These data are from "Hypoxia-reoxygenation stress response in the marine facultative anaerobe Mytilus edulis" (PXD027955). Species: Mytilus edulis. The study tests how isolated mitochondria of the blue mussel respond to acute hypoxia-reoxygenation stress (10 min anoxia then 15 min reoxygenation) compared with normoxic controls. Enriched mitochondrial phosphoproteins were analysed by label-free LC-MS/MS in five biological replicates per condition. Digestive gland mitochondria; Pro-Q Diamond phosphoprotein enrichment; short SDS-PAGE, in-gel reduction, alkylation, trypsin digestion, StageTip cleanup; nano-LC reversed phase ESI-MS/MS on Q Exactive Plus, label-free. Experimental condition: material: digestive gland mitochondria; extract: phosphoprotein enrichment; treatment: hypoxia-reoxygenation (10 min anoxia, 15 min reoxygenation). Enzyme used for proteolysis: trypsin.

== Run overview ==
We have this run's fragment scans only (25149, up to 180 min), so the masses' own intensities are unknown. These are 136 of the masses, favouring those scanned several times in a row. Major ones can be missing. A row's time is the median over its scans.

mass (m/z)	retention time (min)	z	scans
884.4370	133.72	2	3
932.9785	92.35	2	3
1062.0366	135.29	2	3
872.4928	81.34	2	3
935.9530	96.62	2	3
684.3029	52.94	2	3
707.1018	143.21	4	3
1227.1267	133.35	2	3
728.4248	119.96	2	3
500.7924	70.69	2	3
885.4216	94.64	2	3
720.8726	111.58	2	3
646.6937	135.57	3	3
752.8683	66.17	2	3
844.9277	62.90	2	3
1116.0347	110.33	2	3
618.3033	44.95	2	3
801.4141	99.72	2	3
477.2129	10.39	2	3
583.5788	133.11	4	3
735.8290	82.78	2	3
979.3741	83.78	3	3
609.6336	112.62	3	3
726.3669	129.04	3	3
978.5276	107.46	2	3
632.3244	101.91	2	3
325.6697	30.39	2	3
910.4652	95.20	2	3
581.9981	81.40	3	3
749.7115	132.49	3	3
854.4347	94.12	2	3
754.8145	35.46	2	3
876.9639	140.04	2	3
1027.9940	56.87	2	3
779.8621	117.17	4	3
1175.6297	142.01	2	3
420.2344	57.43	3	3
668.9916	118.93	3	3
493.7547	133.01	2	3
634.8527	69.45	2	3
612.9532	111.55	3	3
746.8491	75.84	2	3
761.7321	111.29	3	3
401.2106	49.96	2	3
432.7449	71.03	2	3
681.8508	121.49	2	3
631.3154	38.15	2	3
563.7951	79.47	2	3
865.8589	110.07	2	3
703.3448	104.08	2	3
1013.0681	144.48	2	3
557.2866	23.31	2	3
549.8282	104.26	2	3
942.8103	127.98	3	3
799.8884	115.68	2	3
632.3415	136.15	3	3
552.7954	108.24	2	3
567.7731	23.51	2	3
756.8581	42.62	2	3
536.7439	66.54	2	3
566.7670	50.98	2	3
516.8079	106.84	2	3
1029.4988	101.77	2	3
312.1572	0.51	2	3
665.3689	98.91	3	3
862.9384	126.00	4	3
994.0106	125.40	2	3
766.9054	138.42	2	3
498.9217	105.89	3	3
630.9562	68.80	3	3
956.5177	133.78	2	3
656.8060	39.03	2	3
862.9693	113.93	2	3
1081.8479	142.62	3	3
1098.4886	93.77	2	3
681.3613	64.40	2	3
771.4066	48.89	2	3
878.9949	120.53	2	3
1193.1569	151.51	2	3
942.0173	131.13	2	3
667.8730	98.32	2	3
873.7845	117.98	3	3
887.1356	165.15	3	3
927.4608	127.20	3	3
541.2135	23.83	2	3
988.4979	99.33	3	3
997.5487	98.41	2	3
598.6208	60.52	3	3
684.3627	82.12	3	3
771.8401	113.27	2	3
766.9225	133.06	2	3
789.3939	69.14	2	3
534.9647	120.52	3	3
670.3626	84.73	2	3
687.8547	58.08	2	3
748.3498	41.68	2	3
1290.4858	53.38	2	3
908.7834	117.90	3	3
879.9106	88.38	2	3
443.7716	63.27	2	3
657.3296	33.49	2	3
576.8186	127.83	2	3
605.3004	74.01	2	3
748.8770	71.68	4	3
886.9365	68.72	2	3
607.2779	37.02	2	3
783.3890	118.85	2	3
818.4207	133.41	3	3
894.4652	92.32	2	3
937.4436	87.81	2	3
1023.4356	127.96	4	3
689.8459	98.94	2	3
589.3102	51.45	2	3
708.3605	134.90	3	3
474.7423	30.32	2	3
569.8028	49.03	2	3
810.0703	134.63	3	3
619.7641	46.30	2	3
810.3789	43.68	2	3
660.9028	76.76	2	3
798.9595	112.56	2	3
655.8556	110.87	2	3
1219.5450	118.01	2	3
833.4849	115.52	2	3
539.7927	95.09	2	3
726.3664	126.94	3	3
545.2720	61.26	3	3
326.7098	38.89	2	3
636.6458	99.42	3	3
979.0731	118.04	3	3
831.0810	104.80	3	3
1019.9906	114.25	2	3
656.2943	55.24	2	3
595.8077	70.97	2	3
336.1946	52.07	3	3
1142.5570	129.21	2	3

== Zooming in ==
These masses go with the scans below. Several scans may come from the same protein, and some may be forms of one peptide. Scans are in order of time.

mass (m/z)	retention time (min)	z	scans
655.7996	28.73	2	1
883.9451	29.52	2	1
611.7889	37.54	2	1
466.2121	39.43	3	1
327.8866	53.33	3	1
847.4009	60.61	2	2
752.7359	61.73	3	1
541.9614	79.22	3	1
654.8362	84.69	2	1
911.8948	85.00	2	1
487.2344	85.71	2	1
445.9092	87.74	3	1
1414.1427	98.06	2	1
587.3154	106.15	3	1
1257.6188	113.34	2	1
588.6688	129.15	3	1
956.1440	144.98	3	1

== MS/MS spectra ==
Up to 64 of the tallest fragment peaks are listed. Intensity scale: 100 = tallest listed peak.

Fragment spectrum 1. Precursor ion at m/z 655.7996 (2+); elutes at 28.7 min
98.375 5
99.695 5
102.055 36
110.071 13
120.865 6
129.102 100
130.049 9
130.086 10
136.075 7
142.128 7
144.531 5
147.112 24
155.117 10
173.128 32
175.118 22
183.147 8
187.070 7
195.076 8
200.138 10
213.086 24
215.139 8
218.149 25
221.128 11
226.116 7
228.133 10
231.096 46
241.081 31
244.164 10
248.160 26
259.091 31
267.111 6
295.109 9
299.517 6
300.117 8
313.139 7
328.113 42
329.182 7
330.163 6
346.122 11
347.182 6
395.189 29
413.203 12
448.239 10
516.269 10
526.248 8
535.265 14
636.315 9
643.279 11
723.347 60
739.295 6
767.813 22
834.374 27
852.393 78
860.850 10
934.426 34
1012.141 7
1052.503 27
Peak identities:
147.112 → y1 +K
218.149 → y2 +A
448.239 → y4 +TE
535.265 → y5 +S
636.315 → y6 +T
723.347 → y7 +S
852.393 → y8 +E
1052.503 → y10 +SI
259.091 → b2 +EE
346.122 → b3 +S
129.102 → y1-H2O
130.086 → y1-NH3
200.138 → y2-H2O
329.182 → y3-H2O
330.163 → y3-NH3
834.374 → y8-H2O
241.081 → b2-H2O
328.113 → b3-H2O
102.055 → a1
231.096 → a2
First choice: EESIESTSTEAK (99%)
From: PEX11C (MEDL_8084, A0A8S3QC93)

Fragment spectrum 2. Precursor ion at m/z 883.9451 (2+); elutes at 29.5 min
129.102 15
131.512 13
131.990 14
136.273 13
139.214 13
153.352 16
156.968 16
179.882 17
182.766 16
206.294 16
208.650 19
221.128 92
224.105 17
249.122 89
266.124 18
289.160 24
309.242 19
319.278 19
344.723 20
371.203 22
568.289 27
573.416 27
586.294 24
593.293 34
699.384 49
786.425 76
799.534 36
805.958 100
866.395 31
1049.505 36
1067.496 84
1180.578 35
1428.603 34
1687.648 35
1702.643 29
Peak identities:
371.203 → y3 +HSK
1067.496 → y9
1180.578 → y10 +L
249.122 → b2 +TF
586.294 → b5 +VTH
699.384 → b6 +L
129.102 → y1-H2O
1049.505 → y9-H2O
568.289 → b5-H2O
221.128 → a2
266.124 → HQ internal
First choice: TFVTHLATVC[Carbamidomethyl]HQHSK with an M+1 precursor (90%)
From: Elongation factor Ts, mitochondrial (MEDL_53439, A0A8S3U5U0)

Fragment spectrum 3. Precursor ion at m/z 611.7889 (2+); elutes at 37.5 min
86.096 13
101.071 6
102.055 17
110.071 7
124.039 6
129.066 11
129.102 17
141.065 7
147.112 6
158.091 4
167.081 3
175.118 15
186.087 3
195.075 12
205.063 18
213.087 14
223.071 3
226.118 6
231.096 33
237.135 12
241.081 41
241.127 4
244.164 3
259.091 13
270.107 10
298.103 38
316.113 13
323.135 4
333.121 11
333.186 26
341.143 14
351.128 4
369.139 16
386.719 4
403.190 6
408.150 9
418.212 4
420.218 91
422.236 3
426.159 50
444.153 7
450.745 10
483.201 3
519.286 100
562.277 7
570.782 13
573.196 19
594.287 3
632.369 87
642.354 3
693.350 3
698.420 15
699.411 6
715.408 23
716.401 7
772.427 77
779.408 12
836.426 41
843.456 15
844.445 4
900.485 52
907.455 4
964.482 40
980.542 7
Peak identities:
175.118 → y1 +R
333.186 → y3 +GT
420.218 → y4 +S
519.286 → y5 +V
632.369 → y6 +I
779.408 → y7 +M[Oxidation]
836.426 → y8 +G
907.455 → y9 +A
964.482 → y10 +G
259.091 → b2 +EE
316.113 → b3 +G
158.091 → y1-NH3
403.190 → y4-NH3
715.408 → y7-CH4SO
772.427 → y8-CH4SO
900.485 → y10-CH4SO
241.081 → b2-H2O
298.103 → b3-H2O
369.139 → b4-H2O
426.159 → b5-H2O
573.196 → b6-H2O
102.055 → a1
231.096 → a2
101.071 → GA-CO internal
129.066 → GA internal
186.087 → GAG internal
205.063 → GM[Oxidation] internal
333.121 → GAGM[Oxidation] internal
86.096 → immonium L/I
First choice: EEGAGM[Oxidation]IVSGTR (99%)
From: UspA domain-containing protein (MEDL_9929, A0A8S3QIJ9)

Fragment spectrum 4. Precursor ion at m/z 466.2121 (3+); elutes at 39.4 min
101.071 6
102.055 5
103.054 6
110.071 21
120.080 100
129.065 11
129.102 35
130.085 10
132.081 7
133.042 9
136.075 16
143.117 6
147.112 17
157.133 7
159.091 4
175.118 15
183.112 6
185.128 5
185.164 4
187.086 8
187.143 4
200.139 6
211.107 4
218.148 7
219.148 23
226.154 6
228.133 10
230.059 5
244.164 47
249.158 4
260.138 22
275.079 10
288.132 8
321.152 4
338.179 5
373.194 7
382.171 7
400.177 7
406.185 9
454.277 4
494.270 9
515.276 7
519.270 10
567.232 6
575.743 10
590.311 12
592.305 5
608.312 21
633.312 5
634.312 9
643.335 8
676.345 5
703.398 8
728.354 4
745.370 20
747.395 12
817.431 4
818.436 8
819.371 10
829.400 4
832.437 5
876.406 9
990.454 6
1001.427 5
Peak identities:
175.118 → y1 +R
338.179 → y2 +Y
494.270 → y4 +GV
608.312 → y5 +N
745.370 → y6 +H
876.406 → y7 +M
990.454 → y8 +N
575.743 → y9++ +C[Carbamidomethyl]
321.152 → y2-NH3
567.232 → y9-NH3++
219.148 → a2
110.071 → immonium H
120.080 → immonium F
133.042 → immonium C(cam)
136.075 → immonium Y
First choice: FVC[Carbamidomethyl]NMHNGVYR (99%)
From: NRCAM (MEDL_64353, A0A8S3VCR4)

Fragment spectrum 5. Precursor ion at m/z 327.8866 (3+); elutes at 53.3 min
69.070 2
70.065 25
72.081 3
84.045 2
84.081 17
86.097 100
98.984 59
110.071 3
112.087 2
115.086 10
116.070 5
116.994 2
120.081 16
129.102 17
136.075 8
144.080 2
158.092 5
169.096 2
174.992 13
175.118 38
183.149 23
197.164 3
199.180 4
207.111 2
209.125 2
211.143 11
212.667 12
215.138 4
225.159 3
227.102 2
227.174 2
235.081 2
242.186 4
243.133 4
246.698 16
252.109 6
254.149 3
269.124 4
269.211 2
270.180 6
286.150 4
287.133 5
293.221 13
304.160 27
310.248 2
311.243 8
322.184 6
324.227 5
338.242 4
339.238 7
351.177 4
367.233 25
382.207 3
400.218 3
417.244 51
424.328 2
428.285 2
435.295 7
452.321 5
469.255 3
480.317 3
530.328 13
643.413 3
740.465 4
Peak identities:
175.118 → y1 +R
304.160 → y2 +E
417.244 → y3 +L
209.125 → y3++
530.328 → y4 +L
643.413 → y5 +I
740.465 → y6 +P
242.186 → b2 +LK
339.238 → b3 +P
452.321 → b4 +I
158.092 → y1-NH3
286.150 → y2-H2O
287.133 → y2-NH3
400.218 → y3-NH3
225.159 → b2-NH3
435.295 → b4-NH3
311.243 → a3
424.328 → a4
183.149 → PI-CO internal
199.180 → IL-CO internal
211.143 → PI internal
215.138 → LE-CO internal
227.174 → IL internal
243.133 → LE internal
324.227 → PIL internal
70.065 → immonium P
84.045 → immonium E-H2O
84.081 → immonium K-NH3
86.097 → immonium L/I
112.087 → immonium R-NH3
First choice: LKPILLER (98%)
From: Tetraspanin (MEDL_37698, A0A8S3SXV7)

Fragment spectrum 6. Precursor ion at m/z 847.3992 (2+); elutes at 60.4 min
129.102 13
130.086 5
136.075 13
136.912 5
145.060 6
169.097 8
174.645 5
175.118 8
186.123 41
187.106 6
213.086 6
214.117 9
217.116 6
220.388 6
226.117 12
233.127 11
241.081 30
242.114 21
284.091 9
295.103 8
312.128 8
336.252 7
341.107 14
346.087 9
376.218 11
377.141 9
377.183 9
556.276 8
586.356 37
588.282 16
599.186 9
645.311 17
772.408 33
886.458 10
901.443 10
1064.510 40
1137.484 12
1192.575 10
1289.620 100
Peak identities:
175.118 → y1 +R
588.282 → y5
772.408 → y7 +AI
901.443 → y8 +E
1064.510 → y9 +Y
1192.575 → y10 +Q
1289.620 → y11 +P
645.311 → y11++
145.060 → b2 +SG
242.114 → b3 +P
214.117 → a3
226.117 → PQ internal
136.075 → immonium Y
First choice: SGPYPQYEAINGQNR (99%)
From: FAM126 (MEDL_53414, A0A8S3U5U8)

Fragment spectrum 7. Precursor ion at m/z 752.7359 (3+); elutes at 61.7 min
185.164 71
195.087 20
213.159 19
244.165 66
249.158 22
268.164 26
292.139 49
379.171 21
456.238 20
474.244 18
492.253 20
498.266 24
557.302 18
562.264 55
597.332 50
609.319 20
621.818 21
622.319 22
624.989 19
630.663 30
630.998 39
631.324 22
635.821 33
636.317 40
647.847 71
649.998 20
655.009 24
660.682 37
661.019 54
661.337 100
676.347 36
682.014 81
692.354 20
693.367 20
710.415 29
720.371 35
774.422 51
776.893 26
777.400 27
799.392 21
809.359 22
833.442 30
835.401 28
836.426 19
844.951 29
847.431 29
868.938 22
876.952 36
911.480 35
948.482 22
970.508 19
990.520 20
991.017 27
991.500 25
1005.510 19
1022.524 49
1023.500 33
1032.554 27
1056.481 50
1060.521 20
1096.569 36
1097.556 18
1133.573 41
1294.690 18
Peak identities:
244.165 → y2 +PK
562.264 → y5 +GM[Oxidation]N
661.337 → y6 +V
774.422 → y7 +I
911.480 → y8 +H
456.238 → y8++
1096.569 → y10 +GQ
776.893 → y14++
833.442 → y15++ +L
876.952 → y16++ +S
1022.524 → y19++ +PGH
682.014 → y19+++
213.159 → b2 +VI
498.266 → y5-CH4SO
597.332 → y6-CH4SO
710.415 → y7-CH4SO
1032.554 → y10-CH4SO
990.520 → y19-CH4SO++
185.164 → a2
268.164 → IPG internal
292.139 → PGH internal
379.171 → PGHS internal
492.253 → PGHSL internal
777.400 → y14++ isotope
991.017 → y19-CH4SO++ isotope
First choice: VIPGHSLSQQLGQHIVGM[Oxidation]NPK (99%)
From: Elongation factor Ts, mitochondrial (MEDL_53439, A0A8S3U5U0)

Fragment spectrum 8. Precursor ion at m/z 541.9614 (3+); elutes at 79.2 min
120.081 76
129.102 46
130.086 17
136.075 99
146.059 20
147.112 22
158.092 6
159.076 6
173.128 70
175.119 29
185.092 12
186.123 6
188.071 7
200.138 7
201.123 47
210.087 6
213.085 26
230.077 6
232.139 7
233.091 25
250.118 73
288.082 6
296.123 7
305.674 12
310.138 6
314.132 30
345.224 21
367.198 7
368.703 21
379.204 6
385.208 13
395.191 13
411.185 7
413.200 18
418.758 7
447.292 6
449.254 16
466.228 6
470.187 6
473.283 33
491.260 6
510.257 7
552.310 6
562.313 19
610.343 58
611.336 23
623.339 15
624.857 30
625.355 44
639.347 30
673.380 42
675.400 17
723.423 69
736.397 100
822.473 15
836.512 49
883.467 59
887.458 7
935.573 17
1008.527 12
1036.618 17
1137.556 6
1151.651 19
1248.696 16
Peak identities:
175.119 → y1 +R
232.139 → y2 +G
345.224 → y3 +I
473.283 → y4 +Q
610.343 → y5 +H
305.674 → y5++
723.423 → y6 +L
836.512 → y7 +I
418.758 → y7++
935.573 → y8 +V
1036.618 → y9 +T
1151.651 → y10 +D
1248.696 → y11 +P
624.857 → y11++
673.380 → y12++ +P
449.254 → y12+++
158.092 → y1-NH3
250.118 → a2
296.123 → PDT-H2O internal
310.138 → PPD internal
314.132 → PDT internal
411.185 → PPDT internal
413.200 → PDTV internal
510.257 → PPDTV internal
623.339 → PPDTVI internal
136.075 → immonium Y
625.355 → y11++ isotope
First choice: NYPPDTVILHQIGR with an M+1 precursor (99%)
From: Reverse transcriptase domain-containing protein (MEDL_15001, A0A8S3QXJ2)

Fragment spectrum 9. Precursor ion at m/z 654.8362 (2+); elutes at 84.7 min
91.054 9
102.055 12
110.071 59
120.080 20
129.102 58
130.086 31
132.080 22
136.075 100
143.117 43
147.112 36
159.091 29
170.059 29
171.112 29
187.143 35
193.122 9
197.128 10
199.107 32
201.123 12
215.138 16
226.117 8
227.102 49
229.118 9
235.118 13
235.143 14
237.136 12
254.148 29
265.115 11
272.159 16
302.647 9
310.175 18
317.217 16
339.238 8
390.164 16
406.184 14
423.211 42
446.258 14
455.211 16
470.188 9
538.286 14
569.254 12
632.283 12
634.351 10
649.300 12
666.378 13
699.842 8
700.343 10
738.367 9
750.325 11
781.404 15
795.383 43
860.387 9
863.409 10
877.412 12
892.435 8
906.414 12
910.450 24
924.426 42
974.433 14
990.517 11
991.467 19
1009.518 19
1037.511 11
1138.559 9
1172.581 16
Peak identities:
147.112 → y1 +K
317.217 → y3 +GI
446.258 → y4 +E
738.367 → y6 +YE
795.383 → y7 +G
924.426 → y8 +E
1037.511 → y9 +L
1138.559 → y10 +T
171.112 → b2 +GL
272.159 → b3 +T
863.409 → b8
129.102 → y1-H2O
130.086 → y1-NH3
906.414 → y8-H2O
254.148 → b3-H2O
143.117 → a2
102.055 → immonium E
136.075 → immonium Y
First choice: GLTLEGYEEGIK (99%)
From: Elongation factor Ts, mitochondrial (MEDL_53439, A0A8S3U5U0)

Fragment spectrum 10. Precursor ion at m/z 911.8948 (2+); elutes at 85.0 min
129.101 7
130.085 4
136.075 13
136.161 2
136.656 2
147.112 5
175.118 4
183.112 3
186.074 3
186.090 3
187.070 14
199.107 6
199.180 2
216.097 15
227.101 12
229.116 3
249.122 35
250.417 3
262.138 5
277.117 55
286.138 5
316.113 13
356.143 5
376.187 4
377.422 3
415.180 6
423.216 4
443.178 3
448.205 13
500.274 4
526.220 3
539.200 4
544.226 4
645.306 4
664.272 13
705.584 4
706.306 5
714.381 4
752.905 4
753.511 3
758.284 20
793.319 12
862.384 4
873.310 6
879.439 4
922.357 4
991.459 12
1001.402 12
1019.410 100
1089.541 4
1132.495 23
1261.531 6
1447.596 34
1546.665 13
Peak identities:
147.112 → y1 +K
262.138 → y2 +D
448.205 → y4 +AD
664.272 → y6 +SE
793.319 → y7 +E
922.357 → y8 +E
1019.410 → y9 +P
1132.495 → y10 +L
1261.531 → y11 +E
1447.596 → y13 +GE
1546.665 → y14 +V
277.117 → b2 +FE
376.187 → b3 +V
129.101 → y1-H2O
130.085 → y1-NH3
1001.402 → y9-H2O
249.122 → a2
187.070 → GE internal
199.107 → PE-CO internal
227.101 → PE internal
229.116 → EV internal
286.138 → EVG internal
316.113 → GEE internal
356.143 → PEE internal
415.180 → EVGE internal
443.178 → PEES internal
First choice: FEVGEELPEESEADDK (99%)
From: Elongation factor Ts, mitochondrial (MEDL_53439, A0A8S3U5U0)

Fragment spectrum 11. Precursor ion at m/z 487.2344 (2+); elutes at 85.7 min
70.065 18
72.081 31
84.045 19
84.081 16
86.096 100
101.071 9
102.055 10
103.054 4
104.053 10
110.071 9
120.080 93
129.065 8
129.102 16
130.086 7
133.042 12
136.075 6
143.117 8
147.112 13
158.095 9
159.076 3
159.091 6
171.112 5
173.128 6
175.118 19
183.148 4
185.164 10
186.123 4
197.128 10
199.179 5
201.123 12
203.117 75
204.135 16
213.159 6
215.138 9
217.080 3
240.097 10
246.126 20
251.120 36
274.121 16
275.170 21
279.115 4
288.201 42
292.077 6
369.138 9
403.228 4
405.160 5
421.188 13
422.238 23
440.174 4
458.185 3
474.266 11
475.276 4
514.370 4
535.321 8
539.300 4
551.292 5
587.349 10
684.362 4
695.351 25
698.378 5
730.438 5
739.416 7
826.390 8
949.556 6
Peak identities:
147.112 → y1 +K
204.135 → y2 +G
275.170 → y3 +A
422.238 → y4 +F
535.321 → y5 +I
695.351 → y6 +C[Carbamidomethyl]
826.390 → y7 +M
279.115 → b2 +FM
129.102 → y1-H2O
130.086 → y1-NH3
186.123 → y2-H2O
251.120 → a2
405.160 → MC[Carbamidomethyl]I internal
421.188 → C[Carbamidomethyl]IF internal
84.081 → immonium K-NH3
86.096 → immonium L/I
104.053 → immonium M
120.080 → immonium F
133.042 → immonium C(cam)
First choice: FMC[Carbamidomethyl]IFAGK (99%)
From: NRCAM (MEDL_64353, A0A8S3VCR4)
Apparently also in the isolation window: EQEALSSQLADLR [z=3] - y1 175.118, y2 288.201, y3 403.228, b4 458.185, y4 474.266, y5 587.349

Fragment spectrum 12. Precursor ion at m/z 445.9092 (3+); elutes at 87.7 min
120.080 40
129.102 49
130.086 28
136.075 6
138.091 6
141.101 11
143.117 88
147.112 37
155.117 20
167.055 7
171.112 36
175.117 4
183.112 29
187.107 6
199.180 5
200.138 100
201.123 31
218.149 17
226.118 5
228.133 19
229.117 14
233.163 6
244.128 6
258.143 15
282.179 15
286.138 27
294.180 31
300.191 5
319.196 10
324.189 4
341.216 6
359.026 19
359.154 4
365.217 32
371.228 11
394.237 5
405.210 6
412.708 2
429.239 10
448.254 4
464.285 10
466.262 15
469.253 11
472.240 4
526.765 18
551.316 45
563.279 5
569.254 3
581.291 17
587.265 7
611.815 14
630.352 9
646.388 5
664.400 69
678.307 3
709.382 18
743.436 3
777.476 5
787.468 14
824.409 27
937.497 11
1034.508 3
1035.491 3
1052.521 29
Peak identities:
147.112 → y1 +K
218.149 → y2 +A
319.196 → y3 +T
466.262 → y4 +F
581.291 → y5 +D
709.382 → y6 +K
824.409 → y7 +D
412.708 → y7++
937.497 → y8 +L
469.253 → y8++
1052.521 → y9 +D
526.765 → y9++
611.815 → y11++ +GI
171.112 → b2 +LG
129.102 → y1-H2O
130.086 → y1-NH3
200.138 → y2-H2O
201.123 → y2-NH3
448.254 → y4-H2O
563.279 → y5-H2O
1034.508 → y9-H2O
1035.491 → y9-NH3
143.117 → a2
229.117 → ID internal
244.128 → DK internal
286.138 → GID internal
359.154 → DKD internal
472.240 → DLDK internal
120.080 → immonium F
First choice: LGIDLDKDFTAK (99%)
From: Reverse transcriptase domain-containing protein (MEDL_15001, A0A8S3QXJ2)
Apparently also in the isolation window: NLLSVAFK [z=2] - b2 228.133, y2 294.180, b3 341.216, y3 365.217, y4 464.285, y5 551.316, y6 664.400

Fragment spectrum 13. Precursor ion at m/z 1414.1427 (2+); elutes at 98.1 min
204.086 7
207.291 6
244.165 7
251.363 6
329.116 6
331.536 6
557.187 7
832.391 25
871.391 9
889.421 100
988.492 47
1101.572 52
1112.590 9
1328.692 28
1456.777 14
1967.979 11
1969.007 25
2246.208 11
Peak identities:
244.165 → y2 +PK
832.391 → y8
889.421 → y9 +G
988.492 → y10 +V
1101.572 → y11 +I
1328.692 → y13 +NI
1456.777 → y14 +Q
1967.979 → y19
First choice: DSPDDDNTPSNNVQNIIVGPTDSSTPK (90%)
From: RAB11A (MEDL_42609, A0A8S3TE39)

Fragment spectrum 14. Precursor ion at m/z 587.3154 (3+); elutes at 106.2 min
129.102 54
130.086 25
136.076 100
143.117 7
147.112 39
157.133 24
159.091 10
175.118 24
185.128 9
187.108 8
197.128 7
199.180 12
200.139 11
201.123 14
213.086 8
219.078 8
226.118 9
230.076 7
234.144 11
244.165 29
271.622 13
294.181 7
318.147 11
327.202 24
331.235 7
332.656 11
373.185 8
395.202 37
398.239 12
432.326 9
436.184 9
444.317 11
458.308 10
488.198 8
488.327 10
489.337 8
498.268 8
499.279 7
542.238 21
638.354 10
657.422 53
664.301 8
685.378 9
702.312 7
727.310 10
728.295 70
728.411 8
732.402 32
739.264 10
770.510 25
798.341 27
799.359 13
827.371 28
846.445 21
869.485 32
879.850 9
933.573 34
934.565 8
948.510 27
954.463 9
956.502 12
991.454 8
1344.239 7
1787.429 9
Peak identities:
147.112 → y1 +K
331.235 → y3 +AL
444.317 → y4 +L
657.422 → y6 +NV
770.510 → y7 +L
933.573 → y8 +Y
395.202 → b4
542.238 → b5 +M[Oxidation]
271.622 → b5++
728.295 → b7 +AD
827.371 → b8 +V
129.102 → y1-H2O
130.086 → y1-NH3
664.301 → b7-CH4SO
157.133 → LA-CO internal
185.128 → LA internal
201.123 → SL internal
219.078 → M[Oxidation]A internal
327.202 → LNV internal
398.239 → NVLA internal
136.076 → immonium Y
First choice: HGSLM[Oxidation]ADVYLNVLALK (99%)
From: NRCAM (MEDL_64353, A0A8S3VCR4)

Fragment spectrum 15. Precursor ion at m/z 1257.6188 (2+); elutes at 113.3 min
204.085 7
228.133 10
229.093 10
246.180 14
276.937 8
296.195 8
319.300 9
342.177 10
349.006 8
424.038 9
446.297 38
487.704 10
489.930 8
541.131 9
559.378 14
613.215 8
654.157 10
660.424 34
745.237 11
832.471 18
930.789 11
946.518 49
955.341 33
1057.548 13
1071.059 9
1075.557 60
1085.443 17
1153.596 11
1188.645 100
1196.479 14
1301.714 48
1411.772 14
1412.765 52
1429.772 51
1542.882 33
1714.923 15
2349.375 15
Peak identities:
246.180 → y2 +VK
446.297 → y4 +SI
559.378 → y5 +L
660.424 → y6 +T
832.471 → y8 +GD
946.518 → y9 +N
1075.557 → y10 +E
1188.645 → y11 +L
1301.714 → y12 +I
1429.772 → y13 +Q
1542.882 → y14 +I
228.133 → b2 +IN
342.177 → b3 +N
1085.443 → b10
1057.548 → y10-H2O
1411.772 → y13-H2O
1412.765 → y13-NH3
955.341 → b9-NH3
1196.479 → b11-NH3
229.093 → NN internal
First choice: INNNDDDGNIQILENGDTLSIVK (99%)
From: NRCAM (MEDL_64353, A0A8S3VCR4)

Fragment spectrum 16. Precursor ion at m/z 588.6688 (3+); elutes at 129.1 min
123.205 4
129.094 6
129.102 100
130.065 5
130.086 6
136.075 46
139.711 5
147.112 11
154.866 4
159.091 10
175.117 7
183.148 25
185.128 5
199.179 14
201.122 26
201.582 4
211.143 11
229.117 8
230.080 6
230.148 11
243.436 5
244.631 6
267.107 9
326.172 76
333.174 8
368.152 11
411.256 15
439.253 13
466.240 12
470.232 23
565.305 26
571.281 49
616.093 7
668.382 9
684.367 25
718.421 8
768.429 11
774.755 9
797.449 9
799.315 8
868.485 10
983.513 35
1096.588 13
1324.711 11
Peak identities:
147.112 → y1 +K
333.174 → y3 +EG
470.232 → y4 +H
571.281 → y5 +T
684.367 → y6 +I
797.449 → y7 +L
868.485 → y8 +A
983.513 → y9 +D
1096.588 → y10 +L
1324.711 → y12 +DI
230.148 → b2 +TK
129.102 → y1-H2O
130.086 → y1-NH3
326.172 → PLD internal
368.152 → THE internal
439.253 → PLDI internal
First choice: TKPLDILDALITHEGK (99%)
From: NRD1 (MEDL_24918, A0A8S3RVV0)

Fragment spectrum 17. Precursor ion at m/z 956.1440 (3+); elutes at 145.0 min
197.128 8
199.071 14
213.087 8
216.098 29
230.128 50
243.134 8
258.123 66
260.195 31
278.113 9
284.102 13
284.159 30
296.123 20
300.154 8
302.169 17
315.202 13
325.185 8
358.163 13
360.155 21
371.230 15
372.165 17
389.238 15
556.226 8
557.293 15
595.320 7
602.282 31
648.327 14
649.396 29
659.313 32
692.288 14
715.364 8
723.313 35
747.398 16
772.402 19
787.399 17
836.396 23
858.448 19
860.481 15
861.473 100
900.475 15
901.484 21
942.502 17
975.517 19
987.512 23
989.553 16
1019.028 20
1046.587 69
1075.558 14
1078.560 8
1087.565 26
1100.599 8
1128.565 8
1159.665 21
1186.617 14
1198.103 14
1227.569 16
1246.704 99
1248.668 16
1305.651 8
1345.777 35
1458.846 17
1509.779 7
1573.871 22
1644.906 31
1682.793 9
Peak identities:
260.195 → y2 +IK
389.238 → y3 +E
649.396 → y5 +FI
861.473 → y7 +PD
989.553 → y8 +K
1046.587 → y9 +G
1159.665 → y10 +L
1246.704 → y11 +S
1345.777 → y12 +V
1458.846 → y13 +L
1573.871 → y14 +D
1644.906 → y15 +A
1019.028 → y18++ +DNY
1075.558 → y19++ +L
258.123 → b2 +AW
372.165 → b3 +N
371.230 → y3-H2O
747.398 → y6-NH3
230.128 → a2
213.087 → PD internal
216.098 → NT internal
243.134 → EL internal
278.113 → NY internal
300.154 → ADL internal
360.155 → PDF internal
602.282 → PDFIE internal
715.364 → PDFIEI internal
First choice: AWNTDELDNYADLVSLGKPDFIEIK (99%)
From: S-adenosyl-L-methionine-dependent tRNA 4-demethylwyosine synthase TYW1 (MEDL_14541, A0A8S3QYB8)

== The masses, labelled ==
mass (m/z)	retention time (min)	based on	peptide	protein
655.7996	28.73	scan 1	EESIESTSTEAK	PEX11C (A0A8S3QC93)
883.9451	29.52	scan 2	TFVTHLATVC[Carbamidomethyl]HQHSK with an M+1 precursor	Elongation factor Ts, mitochondrial (A0A8S3U5U0)
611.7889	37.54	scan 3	EEGAGM[Oxidation]IVSGTR	UspA domain-containing protein (A0A8S3QIJ9)
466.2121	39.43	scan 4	FVC[Carbamidomethyl]NMHNGVYR	NRCAM (A0A8S3VCR4)
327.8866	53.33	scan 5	LKPILLER	Tetraspanin (A0A8S3SXV7)
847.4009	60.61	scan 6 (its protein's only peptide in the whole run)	SGPYPQYEAINGQNR	FAM126 (A0A8S3U5U8) (rests on one peptide)
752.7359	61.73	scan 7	VIPGHSLSQQLGQHIVGM[Oxidation]NPK	Elongation factor Ts, mitochondrial (A0A8S3U5U0)
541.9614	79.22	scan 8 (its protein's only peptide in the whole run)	NYPPDTVILHQIGR with an M+1 precursor	Reverse transcriptase domain-containing protein (A0A8S3QXJ2) (rests on one peptide)
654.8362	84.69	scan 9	GLTLEGYEEGIK	Elongation factor Ts, mitochondrial (A0A8S3U5U0)
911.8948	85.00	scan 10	FEVGEELPEESEADDK	Elongation factor Ts, mitochondrial (A0A8S3U5U0)
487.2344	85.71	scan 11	FMC[Carbamidomethyl]IFAGK	NRCAM (A0A8S3VCR4)
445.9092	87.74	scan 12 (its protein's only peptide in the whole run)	LGIDLDKDFTAK	Reverse transcriptase domain-containing protein (A0A8S3QXJ2) (rests on one peptide)
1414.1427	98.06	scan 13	DSPDDDNTPSNNVQNIIVGPTDSSTPK	RAB11A (A0A8S3TE39)
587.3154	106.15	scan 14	HGSLM[Oxidation]ADVYLNVLALK	NRCAM (A0A8S3VCR4)
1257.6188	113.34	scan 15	INNNDDDGNIQILENGDTLSIVK	NRCAM (A0A8S3VCR4)
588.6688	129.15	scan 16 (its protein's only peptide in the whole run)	TKPLDILDALITHEGK	NRD1 (A0A8S3RVV0) (rests on one peptide)
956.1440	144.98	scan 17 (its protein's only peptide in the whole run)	AWNTDELDNYADLVSLGKPDFIEIK	S-adenosyl-L-methionine-dependent tRNA 4-demethylwyosine synthase TYW1 (A0A8S3QYB8) (rests on one peptide)

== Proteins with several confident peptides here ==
- Scans 2, 7, 9 and 10: 4 peptides of Elongation factor Ts, mitochondrial (MEDL_53439, A0A8S3U5U0). These scans cover residues 257-268, 727-741, 836-856 and 952-967 of its 972 residues.
- Scans 4, 11, 14 and 15: 4 peptides of NRCAM (MEDL_64353, A0A8S3VCR4). These scans cover residues 284-294, 335-342, 485-500 and 634-656 of its 1271 residues.
- Scans 8 and 12: 2 peptides of Reverse transcriptase domain-containing protein (MEDL_15001, A0A8S3QXJ2). These scans cover residues 611-624 and 688-699 of its 855 residues.